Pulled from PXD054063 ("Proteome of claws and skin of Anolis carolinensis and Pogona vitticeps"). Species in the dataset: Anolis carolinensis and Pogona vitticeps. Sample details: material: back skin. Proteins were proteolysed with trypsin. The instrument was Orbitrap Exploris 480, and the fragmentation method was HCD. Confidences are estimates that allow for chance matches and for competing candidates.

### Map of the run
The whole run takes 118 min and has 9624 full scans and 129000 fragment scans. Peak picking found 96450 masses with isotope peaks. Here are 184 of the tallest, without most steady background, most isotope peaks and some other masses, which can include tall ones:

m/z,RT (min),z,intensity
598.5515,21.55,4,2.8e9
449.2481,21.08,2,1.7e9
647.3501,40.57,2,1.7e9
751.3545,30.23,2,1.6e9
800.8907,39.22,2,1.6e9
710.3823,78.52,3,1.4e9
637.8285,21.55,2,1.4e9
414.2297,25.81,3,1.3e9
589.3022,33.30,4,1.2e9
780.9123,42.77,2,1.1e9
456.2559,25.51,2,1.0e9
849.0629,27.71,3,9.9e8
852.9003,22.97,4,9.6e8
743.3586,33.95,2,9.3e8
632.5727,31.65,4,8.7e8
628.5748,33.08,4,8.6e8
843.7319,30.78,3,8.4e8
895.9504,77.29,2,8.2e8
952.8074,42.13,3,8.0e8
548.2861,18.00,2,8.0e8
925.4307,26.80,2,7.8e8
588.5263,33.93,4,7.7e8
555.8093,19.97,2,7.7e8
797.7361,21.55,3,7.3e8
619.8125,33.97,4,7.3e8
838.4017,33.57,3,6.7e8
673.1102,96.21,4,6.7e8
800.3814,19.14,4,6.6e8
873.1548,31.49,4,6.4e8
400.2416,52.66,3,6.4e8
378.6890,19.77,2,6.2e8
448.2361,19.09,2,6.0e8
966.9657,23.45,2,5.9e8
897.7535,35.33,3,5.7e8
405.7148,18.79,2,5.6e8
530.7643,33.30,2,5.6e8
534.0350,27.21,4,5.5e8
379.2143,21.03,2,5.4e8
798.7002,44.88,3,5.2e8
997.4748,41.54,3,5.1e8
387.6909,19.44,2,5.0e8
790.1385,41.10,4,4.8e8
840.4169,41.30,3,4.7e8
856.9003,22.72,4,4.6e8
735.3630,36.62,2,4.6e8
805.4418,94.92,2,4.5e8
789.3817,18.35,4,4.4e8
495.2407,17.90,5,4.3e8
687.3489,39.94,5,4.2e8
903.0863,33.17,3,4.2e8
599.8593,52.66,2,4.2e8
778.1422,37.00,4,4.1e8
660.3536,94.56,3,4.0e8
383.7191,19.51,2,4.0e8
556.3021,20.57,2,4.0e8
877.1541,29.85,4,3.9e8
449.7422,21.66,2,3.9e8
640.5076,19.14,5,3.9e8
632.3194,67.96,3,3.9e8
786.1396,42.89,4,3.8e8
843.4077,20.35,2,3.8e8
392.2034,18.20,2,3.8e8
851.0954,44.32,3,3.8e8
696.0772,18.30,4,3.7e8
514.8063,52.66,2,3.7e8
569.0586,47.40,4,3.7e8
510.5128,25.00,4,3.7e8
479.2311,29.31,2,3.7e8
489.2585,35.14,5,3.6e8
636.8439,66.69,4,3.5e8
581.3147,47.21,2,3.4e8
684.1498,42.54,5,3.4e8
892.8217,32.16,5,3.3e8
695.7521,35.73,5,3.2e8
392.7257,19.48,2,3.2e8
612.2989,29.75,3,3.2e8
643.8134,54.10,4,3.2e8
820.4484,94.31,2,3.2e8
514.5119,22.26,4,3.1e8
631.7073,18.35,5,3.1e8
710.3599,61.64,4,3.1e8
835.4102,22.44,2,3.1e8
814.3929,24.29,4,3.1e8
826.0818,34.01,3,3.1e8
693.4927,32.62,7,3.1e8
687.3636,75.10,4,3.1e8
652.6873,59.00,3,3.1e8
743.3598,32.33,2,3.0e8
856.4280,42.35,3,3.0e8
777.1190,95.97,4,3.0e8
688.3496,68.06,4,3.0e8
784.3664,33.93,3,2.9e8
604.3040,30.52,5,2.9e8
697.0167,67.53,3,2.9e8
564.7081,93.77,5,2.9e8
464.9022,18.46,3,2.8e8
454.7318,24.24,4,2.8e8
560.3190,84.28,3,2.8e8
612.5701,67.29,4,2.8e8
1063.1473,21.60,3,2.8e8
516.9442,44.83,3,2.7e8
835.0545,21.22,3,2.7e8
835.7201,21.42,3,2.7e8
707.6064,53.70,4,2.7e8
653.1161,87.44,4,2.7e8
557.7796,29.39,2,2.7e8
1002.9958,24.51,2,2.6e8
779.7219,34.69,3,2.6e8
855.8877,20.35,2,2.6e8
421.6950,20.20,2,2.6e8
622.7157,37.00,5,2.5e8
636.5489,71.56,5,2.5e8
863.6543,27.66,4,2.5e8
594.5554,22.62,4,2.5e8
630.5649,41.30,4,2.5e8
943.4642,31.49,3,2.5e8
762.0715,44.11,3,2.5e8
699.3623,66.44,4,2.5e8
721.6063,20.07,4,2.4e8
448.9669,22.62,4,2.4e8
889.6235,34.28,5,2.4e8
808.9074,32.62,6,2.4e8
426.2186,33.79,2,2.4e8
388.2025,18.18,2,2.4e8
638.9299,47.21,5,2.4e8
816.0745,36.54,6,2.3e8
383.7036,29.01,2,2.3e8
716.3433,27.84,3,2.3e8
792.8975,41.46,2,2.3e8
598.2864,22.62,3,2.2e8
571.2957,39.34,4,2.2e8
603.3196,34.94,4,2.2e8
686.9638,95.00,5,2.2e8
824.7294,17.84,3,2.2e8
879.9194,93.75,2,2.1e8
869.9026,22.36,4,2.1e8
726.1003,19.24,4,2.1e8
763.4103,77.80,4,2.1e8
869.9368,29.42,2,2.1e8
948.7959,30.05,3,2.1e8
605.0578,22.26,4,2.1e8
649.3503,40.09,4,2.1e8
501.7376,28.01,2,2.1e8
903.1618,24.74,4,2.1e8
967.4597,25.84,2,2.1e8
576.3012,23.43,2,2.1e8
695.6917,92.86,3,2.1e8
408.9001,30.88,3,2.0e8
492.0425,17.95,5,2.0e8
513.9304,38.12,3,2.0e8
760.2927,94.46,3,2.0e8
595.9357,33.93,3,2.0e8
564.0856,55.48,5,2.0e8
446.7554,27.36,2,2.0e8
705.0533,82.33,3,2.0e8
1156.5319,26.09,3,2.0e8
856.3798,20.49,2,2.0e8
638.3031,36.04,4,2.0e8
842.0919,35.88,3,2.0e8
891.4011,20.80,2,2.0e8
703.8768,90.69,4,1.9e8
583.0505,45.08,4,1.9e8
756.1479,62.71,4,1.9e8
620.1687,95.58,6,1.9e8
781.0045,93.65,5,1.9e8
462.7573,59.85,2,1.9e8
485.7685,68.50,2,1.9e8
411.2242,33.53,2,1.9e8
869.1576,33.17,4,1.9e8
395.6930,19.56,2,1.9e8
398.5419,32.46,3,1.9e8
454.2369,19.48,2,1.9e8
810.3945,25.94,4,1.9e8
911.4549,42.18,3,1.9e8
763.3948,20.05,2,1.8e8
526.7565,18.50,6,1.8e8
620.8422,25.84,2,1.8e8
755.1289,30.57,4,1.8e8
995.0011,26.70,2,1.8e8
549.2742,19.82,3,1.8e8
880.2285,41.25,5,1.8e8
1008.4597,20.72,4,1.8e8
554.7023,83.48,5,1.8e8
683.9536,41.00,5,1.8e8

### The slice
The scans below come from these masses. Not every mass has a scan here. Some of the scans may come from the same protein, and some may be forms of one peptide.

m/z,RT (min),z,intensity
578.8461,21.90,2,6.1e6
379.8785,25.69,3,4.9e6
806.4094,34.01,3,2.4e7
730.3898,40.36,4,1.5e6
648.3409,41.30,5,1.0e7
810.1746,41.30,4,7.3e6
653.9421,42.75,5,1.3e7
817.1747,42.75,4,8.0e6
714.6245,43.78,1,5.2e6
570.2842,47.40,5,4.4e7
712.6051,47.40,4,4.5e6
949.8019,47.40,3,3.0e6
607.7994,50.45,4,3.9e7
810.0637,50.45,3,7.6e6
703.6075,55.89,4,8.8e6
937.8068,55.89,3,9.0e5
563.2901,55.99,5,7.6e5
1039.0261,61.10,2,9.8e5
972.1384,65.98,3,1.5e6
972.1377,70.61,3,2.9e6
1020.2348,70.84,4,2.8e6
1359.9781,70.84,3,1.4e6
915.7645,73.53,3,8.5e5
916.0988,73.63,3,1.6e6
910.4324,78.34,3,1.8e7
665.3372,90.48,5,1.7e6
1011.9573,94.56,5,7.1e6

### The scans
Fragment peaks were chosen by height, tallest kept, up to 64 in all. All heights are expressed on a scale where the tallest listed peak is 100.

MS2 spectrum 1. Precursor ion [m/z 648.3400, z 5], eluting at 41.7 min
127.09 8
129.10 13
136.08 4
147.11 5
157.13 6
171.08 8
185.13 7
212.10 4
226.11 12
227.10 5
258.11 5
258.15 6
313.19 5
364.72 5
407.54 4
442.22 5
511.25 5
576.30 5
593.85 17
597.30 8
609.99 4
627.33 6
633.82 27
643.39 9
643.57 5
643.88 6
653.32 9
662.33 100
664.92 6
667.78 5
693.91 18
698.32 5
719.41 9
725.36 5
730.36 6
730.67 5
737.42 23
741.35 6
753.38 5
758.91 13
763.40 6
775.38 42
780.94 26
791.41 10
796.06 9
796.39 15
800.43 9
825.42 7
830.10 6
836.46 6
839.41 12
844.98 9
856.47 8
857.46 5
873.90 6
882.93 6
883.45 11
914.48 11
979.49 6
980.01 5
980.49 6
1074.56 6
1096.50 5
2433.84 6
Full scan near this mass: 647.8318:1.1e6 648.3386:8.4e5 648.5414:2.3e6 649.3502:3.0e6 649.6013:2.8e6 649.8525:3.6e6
Candidates, best first: {"YRVTYRPASGDGPEQSSTVGGRQTSLVLQK": "good"}
From: Collagen alpha-1(XII) chain isoform X1 (COL12A1, A0ABM5GDJ7)
Marked peaks:
ion	m/z
y1-18	129.10
imm(Y)	136.08
y1	147.11
internal-PE	227.10
internal-EQ	258.11
y2-17	258.15
b10^2+	576.30
y11^2+	593.85
b11^2+	633.82
y12^2+	643.39
b12-18^2+	653.32
b12^2+	662.33
y13^2+	693.91
y14^2+	737.42
b14^2+	775.38
y15^2+	780.94
y16-17^2+	836.46
b15^2+	839.41
y16^2+	844.98
b16^2+	882.93

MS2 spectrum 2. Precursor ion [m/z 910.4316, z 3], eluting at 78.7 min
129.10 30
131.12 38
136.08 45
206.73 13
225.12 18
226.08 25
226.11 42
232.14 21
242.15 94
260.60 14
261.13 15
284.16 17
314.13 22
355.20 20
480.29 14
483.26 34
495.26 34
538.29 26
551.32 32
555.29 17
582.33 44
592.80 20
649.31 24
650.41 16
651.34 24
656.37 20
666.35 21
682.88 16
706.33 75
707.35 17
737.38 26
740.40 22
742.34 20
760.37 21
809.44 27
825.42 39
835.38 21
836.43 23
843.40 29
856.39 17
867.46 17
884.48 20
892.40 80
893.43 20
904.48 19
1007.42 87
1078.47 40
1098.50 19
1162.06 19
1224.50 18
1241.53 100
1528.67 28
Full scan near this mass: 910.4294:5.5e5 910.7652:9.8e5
Candidates, best first: {"LQPDTPYSVTVSSIYADGEGGQMTGR": "good"}
From: Collagen alpha-1(XII) chain isoform X1 (COL12A1, A0ABM5GDJ7)
Marked peaks:
ion	m/z
imm(Y)	136.08
b2-17	225.12
y2	232.14
b2	242.15
internal-PY	261.13
internal-PDT	314.13
b5	555.29
y6	649.31
y7	706.33
y8	835.38
y17-17^2+	856.39
y9	892.40
y10	1007.42
y11	1078.47
y12-17	1224.50
y12	1241.53
y15	1528.67

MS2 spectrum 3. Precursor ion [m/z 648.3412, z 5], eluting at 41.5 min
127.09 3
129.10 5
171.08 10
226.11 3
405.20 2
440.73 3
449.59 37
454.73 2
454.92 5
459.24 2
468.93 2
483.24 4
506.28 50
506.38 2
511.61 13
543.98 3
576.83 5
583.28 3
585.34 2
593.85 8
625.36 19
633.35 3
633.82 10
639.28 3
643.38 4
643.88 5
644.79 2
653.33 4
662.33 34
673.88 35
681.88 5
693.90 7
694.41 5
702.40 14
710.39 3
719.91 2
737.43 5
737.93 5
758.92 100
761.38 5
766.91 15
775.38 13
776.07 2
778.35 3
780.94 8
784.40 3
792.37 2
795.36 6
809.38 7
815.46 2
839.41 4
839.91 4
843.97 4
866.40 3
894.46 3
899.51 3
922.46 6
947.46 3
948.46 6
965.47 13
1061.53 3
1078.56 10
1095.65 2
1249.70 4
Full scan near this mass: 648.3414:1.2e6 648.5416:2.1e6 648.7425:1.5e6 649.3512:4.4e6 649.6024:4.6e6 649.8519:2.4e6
The same precursor as scan 1 and at about the same time. Recurring here: that scan's b12^2+, b14^2+, b15^2+, y11^2+, y12^2+, y13^2+, y14^2+ and y15^2+.
Candidates, best first: {"YRVTYRPASGDGPEQSSTVGGRQTSLVLQK": "good"}
From: Collagen alpha-1(XII) chain isoform X1 (COL12A1, A0ABM5GDJ7)
Marked peaks:
ion	m/z
y1-18	129.10
y11-17^2+	585.34
y11^2+	593.85
b11^2+	633.82
y12^2+	643.38
y12^2+ isotope	643.88
b12-18^2+	653.33
b12^2+	662.33
y13^2+	693.90
y14^2+	737.43
b14^2+	775.38
y15^2+	780.94
b15^2+	839.41
b15^2+ isotope	839.91
y8-17	899.51

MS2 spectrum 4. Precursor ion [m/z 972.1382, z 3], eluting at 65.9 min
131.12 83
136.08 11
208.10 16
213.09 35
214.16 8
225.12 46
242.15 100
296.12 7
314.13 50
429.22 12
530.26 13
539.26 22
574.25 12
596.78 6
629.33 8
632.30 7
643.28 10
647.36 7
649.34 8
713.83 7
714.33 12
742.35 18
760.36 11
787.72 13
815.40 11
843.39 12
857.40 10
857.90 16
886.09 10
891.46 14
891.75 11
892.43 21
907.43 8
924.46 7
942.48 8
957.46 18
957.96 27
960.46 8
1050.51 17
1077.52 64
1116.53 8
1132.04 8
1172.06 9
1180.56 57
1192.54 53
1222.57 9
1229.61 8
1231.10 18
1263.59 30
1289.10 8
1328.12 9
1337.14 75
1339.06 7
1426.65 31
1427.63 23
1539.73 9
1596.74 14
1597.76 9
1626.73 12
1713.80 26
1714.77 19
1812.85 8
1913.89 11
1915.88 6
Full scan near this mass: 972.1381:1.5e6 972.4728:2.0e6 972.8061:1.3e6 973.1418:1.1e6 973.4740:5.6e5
Relative to scan 2, the neutral mass is about 185.12 Da heavier. Shared peaks include scan 2's b2. Shifted by that mass: that scan's y7 to 891.46 (y9 here), y9 to 1077.52 (y11 here), y10 to 1192.54 (y12 here), y11 to 1263.59 (y13 here), y12 to 1426.65 (y14 here).
Candidates, best first: {"LQPDTPYSVTVSSIYADGEGGQMTGRGK": "firm"}
From: Collagen alpha-1(XII) chain isoform X1 (COL12A1, A0ABM5GDJ7)
Marked peaks:
ion	m/z
imm(Y)	136.08
internal-PD	213.09
a2	214.16
b2-17	225.12
b2	242.15
internal-PDT-18	296.12
internal-PDT	314.13
y11-18^2+	530.26
y11^2+	539.26
internal-PDTPY	574.25
y12^2+	596.78
y13^2+	632.30
y6	649.34
y14^2+	713.83
y14^2+ isotope	714.33
b7	815.40
y17^2+	857.40
y17^2+ isotope	857.90
y9	891.46
y26^3+	891.75
y19^2+	957.46
y19^2+ isotope	957.96
y21^2+	1050.51
y11	1077.52
y22^2+	1132.04
y23-17^2+	1172.06
y23^2+	1180.56
y12	1192.54
y24-17^2+	1222.57
y24^2+	1231.10
y13	1263.59
y26-18^2+	1328.12
y26^2+	1337.14
y14	1426.65
y15	1539.73
y16	1626.73
y17	1713.80
y18	1812.85
y19	1913.89

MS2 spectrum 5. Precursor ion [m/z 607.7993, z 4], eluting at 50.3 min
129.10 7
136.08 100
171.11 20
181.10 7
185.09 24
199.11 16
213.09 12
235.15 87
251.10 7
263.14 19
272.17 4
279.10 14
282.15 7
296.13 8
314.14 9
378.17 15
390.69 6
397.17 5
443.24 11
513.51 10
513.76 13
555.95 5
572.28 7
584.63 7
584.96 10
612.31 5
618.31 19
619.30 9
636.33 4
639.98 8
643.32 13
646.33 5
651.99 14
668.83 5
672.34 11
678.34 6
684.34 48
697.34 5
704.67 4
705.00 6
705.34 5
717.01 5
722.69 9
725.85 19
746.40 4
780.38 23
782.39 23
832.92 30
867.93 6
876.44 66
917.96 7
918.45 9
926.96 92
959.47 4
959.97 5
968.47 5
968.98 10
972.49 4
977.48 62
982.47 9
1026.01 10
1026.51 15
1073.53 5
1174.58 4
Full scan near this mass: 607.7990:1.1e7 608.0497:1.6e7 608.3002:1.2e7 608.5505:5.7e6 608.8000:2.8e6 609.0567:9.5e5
Candidates, best first: {"VYDPTTSTLNVRWDHAEGNPR": "firm"}
From: Collagen alpha-1(XII) chain isoform X1 (COL12A1, A0ABM5GDJ7)
Marked peaks:
ion	m/z
imm(Y)	136.08
internal-PT-28	171.11
internal-PT-18	181.10
internal-DP-28	185.09
internal-PT	199.11
internal-DP	213.09
a2	235.15
internal-YD-28	251.10
b2	263.14
y2	272.17
internal-YD	279.10
internal-DPT-18	296.13
internal-DPT	314.14
b3	378.17
y7^2+	390.69
y4	443.24
y18^4+	513.51
y18^4+ isotope	513.76
y5	572.28
y15^3+	584.63
y15^3+ isotope	584.96
y16^3+	618.31
y10^2+	619.30
y6	643.32
y17^3+	651.99
y11^2+	668.83
y18^3+	684.34
y19^3+	722.69
y12^2+	725.85
y7	780.38
y13^2+	782.39
y14^2+	832.92
y15-17^2+	867.93
y15^2+	876.44
y16-18^2+	917.96
y16-17^2+	918.45
y16^2+	926.96
y17-18^2+	968.47
y17-17^2+	968.98
y17^2+	977.48
y18^2+	1026.01
y18^2+ isotope	1026.51

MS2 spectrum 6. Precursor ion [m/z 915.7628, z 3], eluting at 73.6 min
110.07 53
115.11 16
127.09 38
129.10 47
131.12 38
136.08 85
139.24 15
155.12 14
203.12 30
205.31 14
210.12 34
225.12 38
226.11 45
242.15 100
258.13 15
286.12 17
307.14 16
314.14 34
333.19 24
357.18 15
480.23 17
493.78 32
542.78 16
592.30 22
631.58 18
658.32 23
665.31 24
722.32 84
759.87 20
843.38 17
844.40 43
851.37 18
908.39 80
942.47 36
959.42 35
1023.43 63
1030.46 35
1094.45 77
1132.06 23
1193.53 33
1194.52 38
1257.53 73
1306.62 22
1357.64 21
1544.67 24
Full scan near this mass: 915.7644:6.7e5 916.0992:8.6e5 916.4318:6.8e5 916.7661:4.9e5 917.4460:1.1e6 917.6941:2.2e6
Compared with scan 2, this peptide measures about 15.99 Da heavier. The peaks in common include that scan's b2. Shifted by that mass: that scan's y6 to 665.31, y7 to 722.32, y8 to 851.37, y9 to 908.39, y10 to 1023.43.
Candidates, best first: {"LQPDTPYSVTVSSIYADGEGGQM(ox)TGR": "good"}
From: Collagen alpha-1(XII) chain isoform X1 (COL12A1, A0ABM5GDJ7)
Marked peaks:
ion	m/z
imm(Y)	136.08
b2-17	225.12
b2	242.15
internal-PDT	314.14
y3	333.19
y4	480.23
y6	665.31
y7	722.32
y9-64	844.40
y8	851.37
y9	908.39
y10-64	959.42
y10	1023.43
y11-64	1030.46
y11	1094.45
y12-64	1193.53
y12	1257.53
b13-18	1357.64
y15	1544.67

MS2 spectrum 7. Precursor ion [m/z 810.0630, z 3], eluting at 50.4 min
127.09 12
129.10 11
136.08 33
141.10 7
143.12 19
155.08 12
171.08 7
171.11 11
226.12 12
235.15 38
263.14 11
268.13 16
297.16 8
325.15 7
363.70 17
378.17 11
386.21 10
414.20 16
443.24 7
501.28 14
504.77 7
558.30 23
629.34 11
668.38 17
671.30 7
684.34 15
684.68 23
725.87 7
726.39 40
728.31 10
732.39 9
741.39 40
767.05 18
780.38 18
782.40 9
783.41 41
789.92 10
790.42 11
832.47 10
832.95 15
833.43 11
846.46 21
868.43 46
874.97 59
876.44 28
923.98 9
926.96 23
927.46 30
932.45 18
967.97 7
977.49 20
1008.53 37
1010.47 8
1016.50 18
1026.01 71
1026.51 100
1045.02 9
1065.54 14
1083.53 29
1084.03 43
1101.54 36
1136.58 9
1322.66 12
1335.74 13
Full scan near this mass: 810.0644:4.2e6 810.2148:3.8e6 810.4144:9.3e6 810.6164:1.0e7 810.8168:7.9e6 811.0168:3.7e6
Same neutral mass as scan 5, in a different charge state and at about the same time. Recurring here: that scan's y7, y12^2+, y13^2+, y15^2+, y16^2+, y17^2+, y18^2+ and y18^3+.
Candidates, best first: {"VYDPTTSTLNVRWDHAEGNPR": "good"}
From: Collagen alpha-1(XII) chain isoform X1 (COL12A1, A0ABM5GDJ7)
Marked peaks:
ion	m/z
imm(Y)	136.08
a2	235.15
b2	263.14
b3	378.17
y4	443.24
y18^3+	684.34
y18^3+ isotope	684.68
y12^2+	725.87
y7	780.38
y13^2+	782.40
y15^2+	876.44
y16^2+	926.96
y16^2+ isotope	927.46
y17^2+	977.49
y18^2+	1026.01
y18^2+ isotope	1026.51
y19^2+	1083.53
y19^2+ isotope	1084.03

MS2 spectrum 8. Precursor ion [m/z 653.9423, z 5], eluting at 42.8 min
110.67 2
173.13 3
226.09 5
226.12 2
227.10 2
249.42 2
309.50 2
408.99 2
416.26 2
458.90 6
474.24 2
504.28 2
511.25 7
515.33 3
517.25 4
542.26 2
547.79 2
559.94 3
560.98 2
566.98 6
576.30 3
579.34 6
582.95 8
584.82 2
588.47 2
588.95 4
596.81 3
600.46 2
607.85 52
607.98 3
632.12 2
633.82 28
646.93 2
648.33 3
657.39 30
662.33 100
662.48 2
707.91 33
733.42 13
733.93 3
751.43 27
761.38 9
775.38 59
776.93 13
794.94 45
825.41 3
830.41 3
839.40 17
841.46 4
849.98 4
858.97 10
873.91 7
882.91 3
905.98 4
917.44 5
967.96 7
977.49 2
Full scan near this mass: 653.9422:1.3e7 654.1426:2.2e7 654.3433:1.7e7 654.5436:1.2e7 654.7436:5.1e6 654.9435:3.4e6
Candidates, best first: {"YRVTYRPASGDGPEQSSTVGGRQTS(fo)LVLQK": "speculative", "YRVTYRPASGDGPEQSSTVGGRQT(fo)SLVLQK": "speculative"}
These differ only in where the modification sits.
From: Collagen alpha-1(XII) chain isoform X1 (COL12A1, A0ABM5GDJ7), if the peptide is right
Marked peaks, taking the likeliest candidate:
ion	m/z
internal-PE	227.10
b13^3+	474.24
b8^2+	504.28
b14^3+	517.25
b9^2+	547.79
b15^3+	559.94
b10^2+	576.30
y10^2+	579.34
b16^3+	588.95
y11^2+	607.85
b11^2+	633.82
y18^3+	648.33
y12^2+	657.39
b12^2+	662.33
y13^2+	707.91
y14^2+	751.43
b14^2+	775.38
y15^2+	794.94
b15-18^2+	830.41
b15^2+	839.40
y16-18^2+	849.98
y16^2+	858.97
b16-18^2+	873.91
b16^2+	882.91
b17-18^2+	917.44
b18-18^2+	967.96

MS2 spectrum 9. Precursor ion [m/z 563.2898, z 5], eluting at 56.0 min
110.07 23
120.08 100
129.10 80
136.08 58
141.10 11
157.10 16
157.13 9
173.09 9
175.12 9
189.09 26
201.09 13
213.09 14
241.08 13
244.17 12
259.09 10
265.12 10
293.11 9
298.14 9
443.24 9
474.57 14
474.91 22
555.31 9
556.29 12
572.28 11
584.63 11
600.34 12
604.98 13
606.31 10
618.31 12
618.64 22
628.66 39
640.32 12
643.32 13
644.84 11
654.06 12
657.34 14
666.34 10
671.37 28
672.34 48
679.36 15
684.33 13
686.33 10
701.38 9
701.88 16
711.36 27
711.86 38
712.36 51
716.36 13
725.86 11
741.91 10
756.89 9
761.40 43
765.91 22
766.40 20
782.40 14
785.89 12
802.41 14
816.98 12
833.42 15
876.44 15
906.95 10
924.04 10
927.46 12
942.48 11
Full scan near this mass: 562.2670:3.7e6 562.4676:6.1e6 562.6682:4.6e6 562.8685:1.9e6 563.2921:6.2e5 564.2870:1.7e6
Candidates, best first: {"NLRVYDPTTSTLNVRWDHAEGNPR as its M+1 isotope": "good"}
From: Collagen alpha-1(XII) chain isoform X1 (COL12A1, A0ABM5GDJ7)
Marked peaks:
ion	m/z
imm(H)	110.07
imm(Y)	136.08
y1	175.12
y4	443.24
y5	572.28
y15^3+	584.63
y16^3+	618.31
y16^3+ isotope	618.64
y6	643.32
y18^3+	684.33
y12^2+	725.86
b6	761.40
y13^2+	782.40
y15^2+	876.44
b8-17	942.48

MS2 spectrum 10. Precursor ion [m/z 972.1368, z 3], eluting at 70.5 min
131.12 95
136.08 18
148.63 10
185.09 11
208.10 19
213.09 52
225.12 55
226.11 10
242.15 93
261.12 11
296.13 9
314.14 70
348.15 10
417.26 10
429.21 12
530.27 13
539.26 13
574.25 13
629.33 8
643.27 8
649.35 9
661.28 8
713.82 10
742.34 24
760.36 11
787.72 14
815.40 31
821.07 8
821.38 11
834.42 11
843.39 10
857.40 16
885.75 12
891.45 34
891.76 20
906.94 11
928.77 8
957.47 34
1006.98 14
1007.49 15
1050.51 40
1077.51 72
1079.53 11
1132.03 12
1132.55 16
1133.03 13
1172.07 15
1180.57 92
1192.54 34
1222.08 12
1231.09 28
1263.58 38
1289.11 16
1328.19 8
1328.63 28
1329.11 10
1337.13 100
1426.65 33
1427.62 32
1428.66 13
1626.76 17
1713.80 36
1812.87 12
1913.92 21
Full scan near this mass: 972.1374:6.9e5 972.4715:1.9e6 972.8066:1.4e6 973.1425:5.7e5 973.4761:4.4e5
The same precursor as scan 4, but 5 min later. Recurring here: scan 4's y19, y19^2+, y21^2+, y22^2+, y23^2+, y24^2+, y26^2+ and y26^3+.
Candidates, best first: {"LQPDTPYSVTVSSIYADGEGGQMTGRGK": "firm"}
From: Collagen alpha-1(XII) chain isoform X1 (COL12A1, A0ABM5GDJ7)
Marked peaks:
ion	m/z
imm(Y)	136.08
internal-PD-28	185.09
internal-PD	213.09
b2-17	225.12
b2	242.15
internal-PY	261.12
internal-PDT-18	296.13
internal-PDT	314.14
y4	417.26
y11^2+	539.26
internal-PDTPY	574.25
y6	649.35
internal-PDTPYS	661.28
y14^2+	713.82
b7	815.40
y8	834.42
y17^2+	857.40
y9	891.45
y26^3+	891.76
y18^2+	906.94
y19^2+	957.47
y21^2+	1050.51
y11	1077.51
y22^2+	1132.03
y23-17^2+	1172.07
y23^2+	1180.57
y12	1192.54
y24-18^2+	1222.08
y24^2+	1231.09
y13	1263.58
y26-17^2+	1328.63
y26^2+	1337.13
y14	1426.65
y16	1626.76
y17	1713.80
y18	1812.87
y19	1913.92

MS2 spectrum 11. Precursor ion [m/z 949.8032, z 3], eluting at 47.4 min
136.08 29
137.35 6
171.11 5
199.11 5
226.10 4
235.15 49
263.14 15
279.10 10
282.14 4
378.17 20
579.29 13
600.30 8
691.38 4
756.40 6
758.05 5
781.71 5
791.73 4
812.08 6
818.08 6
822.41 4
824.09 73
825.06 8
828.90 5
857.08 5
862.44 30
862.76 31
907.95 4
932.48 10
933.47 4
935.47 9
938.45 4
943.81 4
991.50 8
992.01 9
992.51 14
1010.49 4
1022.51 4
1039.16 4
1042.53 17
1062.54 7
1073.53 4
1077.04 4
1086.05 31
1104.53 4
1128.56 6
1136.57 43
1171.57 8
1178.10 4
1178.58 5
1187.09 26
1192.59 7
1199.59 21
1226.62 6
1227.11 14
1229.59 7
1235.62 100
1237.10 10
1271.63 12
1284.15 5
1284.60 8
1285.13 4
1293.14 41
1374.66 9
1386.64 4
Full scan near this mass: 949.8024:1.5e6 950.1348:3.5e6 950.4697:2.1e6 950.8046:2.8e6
Compared with scan 5, the neutral mass is about 419.22 Da heavier. Recurring here: that scan's b2 and b3. Shifted by that mass, divided by the ion's charge: that scan's y2 to 691.38 (y5 here), y5 to 991.50 (y8 here), y6 to 1062.54 (y9 here), y7 to 1199.59 (y10 here), y7^2+ to 600.30 (y10^2+ here).
Candidates, best first: {"VYDPTTSTLNVRWDHAEGNPRQYK": "firm"}
From: Collagen alpha-1(XII) chain isoform X1 (COL12A1, A0ABM5GDJ7)
Marked peaks:
ion	m/z
imm(Y)	136.08
internal-PT-28	171.11
internal-PT	199.11
a2	235.15
b2	263.14
internal-YD	279.10
b3	378.17
y10^2+	600.30
y5	691.38
y21^3+	824.09
y13^2+	828.90
y15^2+	935.47
precursor-18^3+	943.81
y8	991.50
y16^2+	992.01
y16^2+ isotope	992.51
y17^2+	1042.53
y9	1062.54
y18-18^2+	1077.04
y18^2+	1086.05
y19^2+	1136.57
y20-18^2+	1178.10
y20-17^2+	1178.58
y20^2+	1187.09
y10	1199.59
y21-18^2+	1226.62
y21-17^2+	1227.11
y21^2+	1235.62
y22-18^2+	1284.15
y22-17^2+	1284.60
y22^2+	1293.14
y23^2+	1374.66

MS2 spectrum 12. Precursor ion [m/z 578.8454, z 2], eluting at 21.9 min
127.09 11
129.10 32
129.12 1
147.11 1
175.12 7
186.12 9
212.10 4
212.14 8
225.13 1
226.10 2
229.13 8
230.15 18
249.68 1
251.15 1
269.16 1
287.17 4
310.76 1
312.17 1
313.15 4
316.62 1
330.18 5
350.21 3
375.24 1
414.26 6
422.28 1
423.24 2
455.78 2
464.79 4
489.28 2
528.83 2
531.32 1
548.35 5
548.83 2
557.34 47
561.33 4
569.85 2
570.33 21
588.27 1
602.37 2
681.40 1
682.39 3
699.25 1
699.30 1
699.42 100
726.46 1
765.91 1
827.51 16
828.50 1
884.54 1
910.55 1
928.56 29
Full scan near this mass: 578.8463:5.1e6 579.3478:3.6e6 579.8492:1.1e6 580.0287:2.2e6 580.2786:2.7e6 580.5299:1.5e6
Candidates, best first: {"(carb)-GKTKPLNTVR": "fair", "GK(carb)TKPLNTVR": "speculative"}
These differ only in where the modification sits.
From: Collagen alpha-1(XII) chain isoform X1 (COL12A1, A0ABM5GDJ7)
Marked peaks, taking the likeliest candidate:
ion	m/z
imm(R)	129.12
y1	175.12
b2-17	212.10
internal-KT-18	212.14
b2	229.13
internal-KT	230.15
b5-18^2+	269.16
b3-18	312.17
b3-17	313.15
b3	330.18
y6^2+	350.21
y3	375.24
y7^2+	414.26
y8-18^2+	455.78
y8^2+	464.79
y4	489.28
y9^2+	528.83
precursor-18^2+	569.85
precursor-17^2+	570.33
y5	602.37
y6-18	681.40
y6-17	682.39
y6	699.42
y7	827.51
y8-18	910.55
y8	928.56

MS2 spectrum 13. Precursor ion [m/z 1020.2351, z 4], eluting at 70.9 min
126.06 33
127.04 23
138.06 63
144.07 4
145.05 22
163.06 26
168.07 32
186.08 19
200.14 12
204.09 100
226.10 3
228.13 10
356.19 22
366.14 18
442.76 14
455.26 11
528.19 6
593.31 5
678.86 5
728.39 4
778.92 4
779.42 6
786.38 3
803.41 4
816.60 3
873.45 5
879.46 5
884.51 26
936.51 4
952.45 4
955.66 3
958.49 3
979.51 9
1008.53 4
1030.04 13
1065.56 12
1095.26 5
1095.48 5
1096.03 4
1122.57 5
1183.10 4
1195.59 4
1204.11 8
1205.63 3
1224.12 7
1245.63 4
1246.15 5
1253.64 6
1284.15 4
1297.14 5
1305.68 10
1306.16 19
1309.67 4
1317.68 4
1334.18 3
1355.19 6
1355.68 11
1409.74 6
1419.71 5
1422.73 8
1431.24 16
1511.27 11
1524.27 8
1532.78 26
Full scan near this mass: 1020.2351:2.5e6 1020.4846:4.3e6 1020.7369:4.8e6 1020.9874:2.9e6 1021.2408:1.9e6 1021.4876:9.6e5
Candidates, best first: {"NLQVYN(HexNAc3Hex4)ATSNSLTVKWDPATGRVQR as its M+2 isotope": "good"}
From: Collagen alpha-1(XII) chain isoform X1 (COL12A1, A0ABM5GDJ7)
Marked peaks:
ion	m/z
ox HexNAc fragment	138.06
ox HexNAc fragment	144.07
ox HexNAc-2H2O	168.07
ox HexNAc-H2O	186.08
a2	200.14
ox HexNAc	204.09
b2	228.13
b3	356.19
ox HexHexNAc	366.14
y8^2+	442.76
b4	455.26
ox Hex2HexNAc	528.19
y10^2+	593.31
b7-17	786.38
b7	803.41
y8	884.51
Y0^2+	1409.74
Y1^2+	1511.27

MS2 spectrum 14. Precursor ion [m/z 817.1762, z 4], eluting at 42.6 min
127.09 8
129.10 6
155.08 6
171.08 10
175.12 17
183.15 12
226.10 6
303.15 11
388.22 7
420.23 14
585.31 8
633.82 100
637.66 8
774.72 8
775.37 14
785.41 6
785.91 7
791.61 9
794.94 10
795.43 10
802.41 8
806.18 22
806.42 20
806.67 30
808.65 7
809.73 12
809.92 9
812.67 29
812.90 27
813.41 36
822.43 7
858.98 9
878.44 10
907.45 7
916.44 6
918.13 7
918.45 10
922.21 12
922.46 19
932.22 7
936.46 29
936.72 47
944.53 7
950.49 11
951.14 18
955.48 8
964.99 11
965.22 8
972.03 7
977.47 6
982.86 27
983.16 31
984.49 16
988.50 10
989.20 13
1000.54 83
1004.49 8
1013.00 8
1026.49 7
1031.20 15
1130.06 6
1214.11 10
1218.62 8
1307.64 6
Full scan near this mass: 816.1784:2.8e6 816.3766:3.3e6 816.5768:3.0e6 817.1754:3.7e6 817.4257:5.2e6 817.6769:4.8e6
Candidates, best first: no peptide assigned

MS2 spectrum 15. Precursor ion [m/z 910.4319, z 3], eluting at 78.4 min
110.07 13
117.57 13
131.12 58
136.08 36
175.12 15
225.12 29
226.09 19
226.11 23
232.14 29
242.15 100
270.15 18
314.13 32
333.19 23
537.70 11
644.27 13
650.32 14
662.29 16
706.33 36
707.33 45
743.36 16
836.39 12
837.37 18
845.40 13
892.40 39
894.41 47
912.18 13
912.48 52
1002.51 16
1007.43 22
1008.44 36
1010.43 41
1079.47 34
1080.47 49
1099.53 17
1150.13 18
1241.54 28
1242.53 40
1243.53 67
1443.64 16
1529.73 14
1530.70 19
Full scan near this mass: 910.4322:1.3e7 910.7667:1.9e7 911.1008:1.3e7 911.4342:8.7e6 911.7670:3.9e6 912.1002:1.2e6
Same precursor as scan 2 and at about the same time. Recurring here: scan 2's b2, y2, y7, y9, y10 and y12.
Candidates, best first: {"LQPDTPYSVTVSSIYADGEGGQMTGR": "good"}
From: Collagen alpha-1(XII) chain isoform X1 (COL12A1, A0ABM5GDJ7)
Marked peaks:
ion	m/z
imm(Y)	136.08
y1	175.12
b2-17	225.12
y2	232.14
b2	242.15
y3	333.19
y7	706.33
y9	892.40
y10	1007.43
y12	1241.54

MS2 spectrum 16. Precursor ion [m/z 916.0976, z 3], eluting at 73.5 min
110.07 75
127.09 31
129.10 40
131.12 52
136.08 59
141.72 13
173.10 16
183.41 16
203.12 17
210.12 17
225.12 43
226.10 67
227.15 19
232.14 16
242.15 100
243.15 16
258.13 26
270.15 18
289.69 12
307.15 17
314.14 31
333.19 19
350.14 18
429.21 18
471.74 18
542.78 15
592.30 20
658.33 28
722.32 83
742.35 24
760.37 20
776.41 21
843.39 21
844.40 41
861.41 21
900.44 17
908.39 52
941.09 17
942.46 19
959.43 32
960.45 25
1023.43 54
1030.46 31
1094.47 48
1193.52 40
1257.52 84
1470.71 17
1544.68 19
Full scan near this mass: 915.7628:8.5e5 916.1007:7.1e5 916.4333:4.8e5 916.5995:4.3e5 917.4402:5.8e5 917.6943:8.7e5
Candidates, best first: {"LQPDTPYSVTVSSIYADGEGGQM(ox)TGR as its M+1 isotope": "good"}
From: Collagen alpha-1(XII) chain isoform X1 (COL12A1, A0ABM5GDJ7)
Marked peaks:
ion	m/z
imm(Y)	136.08
b2-17	225.12
y2	232.14
b2	242.15
internal-PDT	314.14
y3	333.19
internal-YAD	350.14
y7-64	658.33
y7	722.32
y9-64	844.40
y9	908.39
y10-64	959.43
y10	1023.43
y11-64	1030.46
y11	1094.47
y12-64	1193.52
y12	1257.52
y15	1544.68

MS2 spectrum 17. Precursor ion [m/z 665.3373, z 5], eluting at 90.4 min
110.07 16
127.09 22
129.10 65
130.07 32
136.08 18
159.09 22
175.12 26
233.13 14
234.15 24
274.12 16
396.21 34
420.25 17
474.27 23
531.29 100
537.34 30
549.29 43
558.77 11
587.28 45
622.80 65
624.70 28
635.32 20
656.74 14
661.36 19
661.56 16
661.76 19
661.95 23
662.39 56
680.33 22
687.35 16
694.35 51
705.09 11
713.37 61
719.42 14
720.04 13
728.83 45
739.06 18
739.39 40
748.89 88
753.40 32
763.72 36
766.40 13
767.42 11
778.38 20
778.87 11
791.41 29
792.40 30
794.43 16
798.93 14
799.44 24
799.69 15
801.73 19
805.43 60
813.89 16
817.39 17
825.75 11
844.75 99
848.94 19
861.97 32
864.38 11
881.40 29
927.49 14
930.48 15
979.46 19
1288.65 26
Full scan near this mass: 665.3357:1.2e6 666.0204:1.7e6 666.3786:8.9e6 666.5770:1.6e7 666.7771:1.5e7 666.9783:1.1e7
Candidates, best first: {"TSFRATWEHGAPDVALYRVMWGPYGGIER": "firm"}
From: Collagen alpha-1(XII) chain isoform X1 (COL12A1, A0ABM5GDJ7)
Marked peaks:
ion	m/z
imm(H)	110.07
imm(Y)	136.08
imm(W)	159.09
y1	175.12
y7^2+	396.21
y4	474.27
y5	531.29
b9^2+	558.77
b10^2+	587.28
b11^2+	622.80
y6	694.35
b19^3+	720.04
b13^2+	728.83
b20^3+	763.72
b14^2+	778.38
y7	791.41
y13^2+	792.40
b15^2+	813.89
b21^3+	825.75
b22^3+	844.75
y14^2+	848.94
b8	979.46

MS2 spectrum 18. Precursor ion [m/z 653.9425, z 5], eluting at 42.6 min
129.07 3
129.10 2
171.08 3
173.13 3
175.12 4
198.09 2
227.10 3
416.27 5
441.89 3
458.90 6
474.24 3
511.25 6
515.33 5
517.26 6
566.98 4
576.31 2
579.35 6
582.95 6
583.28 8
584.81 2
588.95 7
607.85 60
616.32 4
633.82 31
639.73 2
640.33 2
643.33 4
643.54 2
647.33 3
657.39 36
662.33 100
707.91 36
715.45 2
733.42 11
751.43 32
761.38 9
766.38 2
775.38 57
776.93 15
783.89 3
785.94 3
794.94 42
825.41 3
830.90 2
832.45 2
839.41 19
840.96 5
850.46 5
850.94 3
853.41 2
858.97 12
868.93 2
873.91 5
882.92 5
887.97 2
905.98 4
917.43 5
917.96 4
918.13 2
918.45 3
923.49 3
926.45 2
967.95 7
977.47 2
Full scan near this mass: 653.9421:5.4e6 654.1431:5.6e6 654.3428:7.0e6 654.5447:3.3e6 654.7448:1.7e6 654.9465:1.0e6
Candidates, best first: {"YRVTYRPASGDGPEQSSTVGGRQTS(fo)LVLQK": "speculative"}
From: Collagen alpha-1(XII) chain isoform X1 (COL12A1, A0ABM5GDJ7), if the peptide is right
Marked peaks:
ion	m/z
y1-18	129.10
internal-PE	227.10
b12^3+	441.89
b13^3+	474.24
b14^3+	517.26
b10^2+	576.31
y10^2+	579.35
b16^3+	588.95
y11^2+	607.85
b11^2+	633.82
y12^2+	657.39
b12^2+	662.33
y13^2+	707.91
y6	715.45
y14^2+	751.43
b14-18^2+	766.38
b14^2+	775.38
y15-18^2+	785.94
y15^2+	794.94
b15-17^2+	830.90
b15^2+	839.41
y16-17^2+	850.46
y16^2+	858.97
b16-18^2+	873.91
b16^2+	882.92
b17-18^2+	917.43
y17^2+	923.49
b17^2+	926.45
b18-18^2+	967.95

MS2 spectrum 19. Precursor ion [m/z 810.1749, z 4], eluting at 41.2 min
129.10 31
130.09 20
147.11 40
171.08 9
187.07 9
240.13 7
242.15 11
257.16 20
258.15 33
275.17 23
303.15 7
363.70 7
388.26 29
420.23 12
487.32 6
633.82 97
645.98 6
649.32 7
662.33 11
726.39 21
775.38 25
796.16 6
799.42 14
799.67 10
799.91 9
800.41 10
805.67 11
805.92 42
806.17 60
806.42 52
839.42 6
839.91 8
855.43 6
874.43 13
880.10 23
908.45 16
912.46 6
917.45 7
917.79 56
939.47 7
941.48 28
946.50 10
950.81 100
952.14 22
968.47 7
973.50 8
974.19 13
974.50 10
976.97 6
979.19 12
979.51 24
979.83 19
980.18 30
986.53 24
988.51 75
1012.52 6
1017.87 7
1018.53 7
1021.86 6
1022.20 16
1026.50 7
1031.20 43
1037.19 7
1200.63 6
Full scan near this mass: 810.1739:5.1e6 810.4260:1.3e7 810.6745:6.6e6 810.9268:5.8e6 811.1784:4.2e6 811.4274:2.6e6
Same neutral mass as scan 3, in a different charge state and at about the same time. The peaks in common include scan 3's b11^2+, b12^2+, b14^2+ and b15^2+.
Candidates, best first: {"YRVTYRPASGDGPEQSSTVGGRQTSLVLQK": "good"}
From: Collagen alpha-1(XII) chain isoform X1 (COL12A1, A0ABM5GDJ7)
Marked peaks:
ion	m/z
y1-18	129.10
y1-17	130.09
y1	147.11
internal-LQ	242.15
y2-18	257.16
y2-17	258.15
y2	275.17
b2-17	303.15
y3	388.26
b6^2+	420.23
y4	487.32
b11^2+	633.82
b12^2+	662.33
b14^2+	775.38
y24^3+	800.41
precursor-18^4+	805.67
precursor-17^4+	805.92
precursor-17^4+ isotope	806.17
precursor-17^4+ 2nd isotope	806.42
b15^2+	839.42
b25^3+	880.10
b17-18^2+	917.45
b26^3+	917.79
b27^3+	950.81
b18^2+	976.97
y19^2+	986.53
b28^3+	988.51
b19^2+	1026.50
b29^3+	1031.20

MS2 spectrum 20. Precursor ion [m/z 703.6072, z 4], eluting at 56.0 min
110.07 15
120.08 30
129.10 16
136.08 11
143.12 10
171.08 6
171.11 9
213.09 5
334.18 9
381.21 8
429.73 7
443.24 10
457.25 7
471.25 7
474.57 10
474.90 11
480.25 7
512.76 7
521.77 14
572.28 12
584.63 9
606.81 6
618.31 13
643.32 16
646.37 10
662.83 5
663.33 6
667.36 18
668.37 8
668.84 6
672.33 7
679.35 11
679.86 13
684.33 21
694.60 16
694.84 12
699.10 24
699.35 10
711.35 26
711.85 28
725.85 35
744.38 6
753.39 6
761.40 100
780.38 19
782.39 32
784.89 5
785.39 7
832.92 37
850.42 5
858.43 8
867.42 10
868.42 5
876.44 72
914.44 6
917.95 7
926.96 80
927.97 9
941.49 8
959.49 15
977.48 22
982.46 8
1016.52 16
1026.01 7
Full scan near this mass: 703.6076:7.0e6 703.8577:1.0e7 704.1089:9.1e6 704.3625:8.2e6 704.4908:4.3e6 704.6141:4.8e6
Compared with scan 5, the neutral mass is about 383.23 Da heavier. The peaks in common include scan 5's y14^2+, y15^2+, y15^3+, y16^2+, y16^3+, y17^2+, y18^2+ and y18^3+. Shifted by that mass: that scan's b2 to 646.37 (b5 here), b3 to 761.40 (b6 here).
Candidates, best first: {"NLRVYDPTTSTLNVRWDHAEGNPR": "firm"}
From: Collagen alpha-1(XII) chain isoform X1 (COL12A1, A0ABM5GDJ7)
Marked peaks:
ion	m/z
imm(H)	110.07
imm(Y)	136.08
internal-DP	213.09
b6^2+	381.21
b7^2+	429.73
y4	443.24
b8-18^2+	471.25
b8^2+	480.25
b9-18^2+	521.77
y5	572.28
y15^3+	584.63
y16^3+	618.31
y6	643.32
b5	646.37
y11^2+	668.84
y18^3+	684.33
precursor-18^4+	699.10
precursor-17^4+	699.35
y12^2+	725.85
b6-17	744.38
b6	761.40
y7	780.38
y13^2+	782.39
y14^2+	832.92
y15-18^2+	867.42
y15^2+	876.44
y16-18^2+	917.95
y16^2+	926.96
b8-18	941.49
b8	959.49
y17^2+	977.48
b17^2+	1016.52
y18^2+	1026.01

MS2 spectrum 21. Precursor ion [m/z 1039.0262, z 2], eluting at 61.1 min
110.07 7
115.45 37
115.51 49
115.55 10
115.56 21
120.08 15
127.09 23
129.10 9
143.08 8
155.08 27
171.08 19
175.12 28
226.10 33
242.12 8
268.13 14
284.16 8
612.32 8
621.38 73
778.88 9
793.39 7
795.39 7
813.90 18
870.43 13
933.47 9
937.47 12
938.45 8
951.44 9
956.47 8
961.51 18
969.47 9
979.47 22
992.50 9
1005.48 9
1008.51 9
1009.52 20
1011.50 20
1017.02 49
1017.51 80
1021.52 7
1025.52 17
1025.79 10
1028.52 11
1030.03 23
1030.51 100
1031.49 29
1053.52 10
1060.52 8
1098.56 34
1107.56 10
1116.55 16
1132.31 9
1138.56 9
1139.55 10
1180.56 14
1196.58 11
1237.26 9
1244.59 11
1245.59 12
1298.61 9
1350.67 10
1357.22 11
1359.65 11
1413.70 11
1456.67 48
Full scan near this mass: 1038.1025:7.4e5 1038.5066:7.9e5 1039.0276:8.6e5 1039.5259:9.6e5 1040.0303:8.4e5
Compared with scan 17, the neutral mass is about 1245.61 Da lighter. Recurring here: that scan's b8, b15^2+ and y1.
Candidates, best first: {"TSFRATWEHGAPDVALYR": "firm"}
From: Collagen alpha-1(XII) chain isoform X1 (COL12A1, A0ABM5GDJ7)
Marked peaks:
ion	m/z
imm(H)	110.07
imm(F)	120.08
b2-18	171.08
y1	175.12
y5	621.38
y14^2+	793.39
b15^2+	813.90
b16^2+	870.43
y9	961.51
b8	979.47
precursor-18^2+	1030.03
precursor-17^2+	1030.51
y10	1098.56
b9	1116.55
b11	1244.59
b11 isotope	1245.59
y12	1413.70
b13	1456.67

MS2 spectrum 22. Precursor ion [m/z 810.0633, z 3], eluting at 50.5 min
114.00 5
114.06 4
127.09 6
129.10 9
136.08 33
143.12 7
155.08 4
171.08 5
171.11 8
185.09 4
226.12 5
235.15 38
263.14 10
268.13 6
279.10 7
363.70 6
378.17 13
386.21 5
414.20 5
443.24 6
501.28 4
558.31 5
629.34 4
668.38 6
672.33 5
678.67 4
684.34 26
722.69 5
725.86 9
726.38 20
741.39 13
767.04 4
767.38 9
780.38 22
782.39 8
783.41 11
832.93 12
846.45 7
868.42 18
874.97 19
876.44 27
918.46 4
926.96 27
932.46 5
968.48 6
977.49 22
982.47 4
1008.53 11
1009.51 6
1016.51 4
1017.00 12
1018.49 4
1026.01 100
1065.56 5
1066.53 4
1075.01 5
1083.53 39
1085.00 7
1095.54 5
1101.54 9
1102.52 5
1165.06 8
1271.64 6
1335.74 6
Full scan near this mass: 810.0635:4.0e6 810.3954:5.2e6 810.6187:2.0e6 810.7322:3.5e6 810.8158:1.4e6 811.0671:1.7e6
Same neutral mass as scan 5, at another charge and at about the same time. Recurring here: that scan's y13^2+, y14^2+, y15^2+, y16^2+, y17^2+, y18^2+, y18^3+ and y19^3+.
Candidates, best first: {"VYDPTTSTLNVRWDHAEGNPR": "firm"}
From: Collagen alpha-1(XII) chain isoform X1 (COL12A1, A0ABM5GDJ7)
Marked peaks:
ion	m/z
imm(Y)	136.08
a2	235.15
b2	263.14
internal-YD	279.10
b3	378.17
y3	386.21
y4	443.24
y18^3+	684.34
y19^3+	722.69
y12^2+	725.86
b13^2+	767.38
y7	780.38
y13^2+	782.39
y14^2+	832.93
y15^2+	876.44
y16-17^2+	918.46
y16^2+	926.96
y17-18^2+	968.48
y17^2+	977.49
y18-18^2+	1017.00
y18^2+	1026.01
y19-17^2+	1075.01
y19^2+	1083.53
y20^2+	1165.06

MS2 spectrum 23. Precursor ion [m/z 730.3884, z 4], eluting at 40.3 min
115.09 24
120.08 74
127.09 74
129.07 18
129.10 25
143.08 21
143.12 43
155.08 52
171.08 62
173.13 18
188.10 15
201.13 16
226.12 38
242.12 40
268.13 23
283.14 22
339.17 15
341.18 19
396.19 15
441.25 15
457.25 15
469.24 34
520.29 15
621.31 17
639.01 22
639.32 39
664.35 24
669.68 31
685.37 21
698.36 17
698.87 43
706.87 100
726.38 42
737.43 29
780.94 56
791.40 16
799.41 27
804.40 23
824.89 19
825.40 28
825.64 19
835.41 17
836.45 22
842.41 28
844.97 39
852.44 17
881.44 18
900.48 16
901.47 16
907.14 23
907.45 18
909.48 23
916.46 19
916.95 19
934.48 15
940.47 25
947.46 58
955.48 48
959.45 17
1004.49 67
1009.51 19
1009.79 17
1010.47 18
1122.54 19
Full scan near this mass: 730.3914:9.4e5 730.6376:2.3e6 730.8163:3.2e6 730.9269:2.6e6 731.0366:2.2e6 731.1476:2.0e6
Compared with scan 1, this peptide measures about 319.14 Da lighter. Shared peaks include scan 1's y14^2+, y15^2+ and y16^2+.
Candidates, best first: {"VTYRPASGDGPEQSSTVGGRQTSLVLQK": "good"}
From: Collagen alpha-1(XII) chain isoform X1 (COL12A1, A0ABM5GDJ7)
Marked peaks:
ion	m/z
y1-18	129.10
a2	173.13
b2	201.13
b4	520.29
y18^3+	639.01
y14^2+	737.43
y15^2+	780.94
y16-17^2+	836.45
y16^2+	844.97
y25^3+	852.44
y17-18^2+	900.48
y17^2+	909.48
y27^3+	940.47
b9	947.46
b10	1004.49

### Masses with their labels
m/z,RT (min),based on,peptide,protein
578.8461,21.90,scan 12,(carb)-GKTKPLNTVR (site uncertain),COL12A1
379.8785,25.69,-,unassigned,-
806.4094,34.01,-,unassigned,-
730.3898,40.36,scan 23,VTYRPASGDGPEQSSTVGGRQTSLVLQK,COL12A1
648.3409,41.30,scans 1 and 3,YRVTYRPASGDGPEQSSTVGGRQTSLVLQK,COL12A1
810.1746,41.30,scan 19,YRVTYRPASGDGPEQSSTVGGRQTSLVLQK,COL12A1
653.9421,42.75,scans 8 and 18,YRVTYRPASGDGPEQSSTVGGRQTS(fo)LVLQK (only a guess),"COL12A1, if the peptide is right"
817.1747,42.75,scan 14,unassigned,-
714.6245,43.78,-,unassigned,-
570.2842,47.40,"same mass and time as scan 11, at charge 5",VYDPTTSTLNVRWDHAEGNPRQYK,COL12A1
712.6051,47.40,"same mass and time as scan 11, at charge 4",VYDPTTSTLNVRWDHAEGNPRQYK,COL12A1
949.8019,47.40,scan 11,VYDPTTSTLNVRWDHAEGNPRQYK,COL12A1
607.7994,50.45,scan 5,VYDPTTSTLNVRWDHAEGNPR,COL12A1
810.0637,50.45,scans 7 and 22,VYDPTTSTLNVRWDHAEGNPR,COL12A1
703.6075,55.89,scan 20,NLRVYDPTTSTLNVRWDHAEGNPR,COL12A1
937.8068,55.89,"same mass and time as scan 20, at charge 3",NLRVYDPTTSTLNVRWDHAEGNPR,COL12A1
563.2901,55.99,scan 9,NLRVYDPTTSTLNVRWDHAEGNPR as its M+1 isotope,COL12A1
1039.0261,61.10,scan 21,TSFRATWEHGAPDVALYR,COL12A1
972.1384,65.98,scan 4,LQPDTPYSVTVSSIYADGEGGQMTGRGK,COL12A1
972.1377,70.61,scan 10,LQPDTPYSVTVSSIYADGEGGQMTGRGK,COL12A1
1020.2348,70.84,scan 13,NLQVYN(HexNAc3Hex4)ATSNSLTVKWDPATGRVQR as its M+2 isotope,COL12A1
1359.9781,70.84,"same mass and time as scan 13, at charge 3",NLQVYN(HexNAc3Hex4)ATSNSLTVKWDPATGRVQR as its M+2 isotope,COL12A1
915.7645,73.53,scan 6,LQPDTPYSVTVSSIYADGEGGQM(ox)TGR,COL12A1
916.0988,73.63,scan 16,LQPDTPYSVTVSSIYADGEGGQM(ox)TGR as its M+1 isotope,COL12A1
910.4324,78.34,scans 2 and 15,LQPDTPYSVTVSSIYADGEGGQMTGR,COL12A1
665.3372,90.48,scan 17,TSFRATWEHGAPDVALYRVMWGPYGGIER,COL12A1
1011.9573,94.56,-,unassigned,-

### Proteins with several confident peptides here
- Scans 1, 2, 3, 4, 5, 6, 7, 9, 10, 11, 12, 13, 15, 16, 17, 19, 20, 21, 22 and 23: 11 peptides of Collagen alpha-1(XII) chain isoform X1 (COL12A1, A0ABM5GDJ7). These scans cover residues 1671-1699 and 1762-1879 of its 3124 residues. Scans 8 and 18 may belong here too.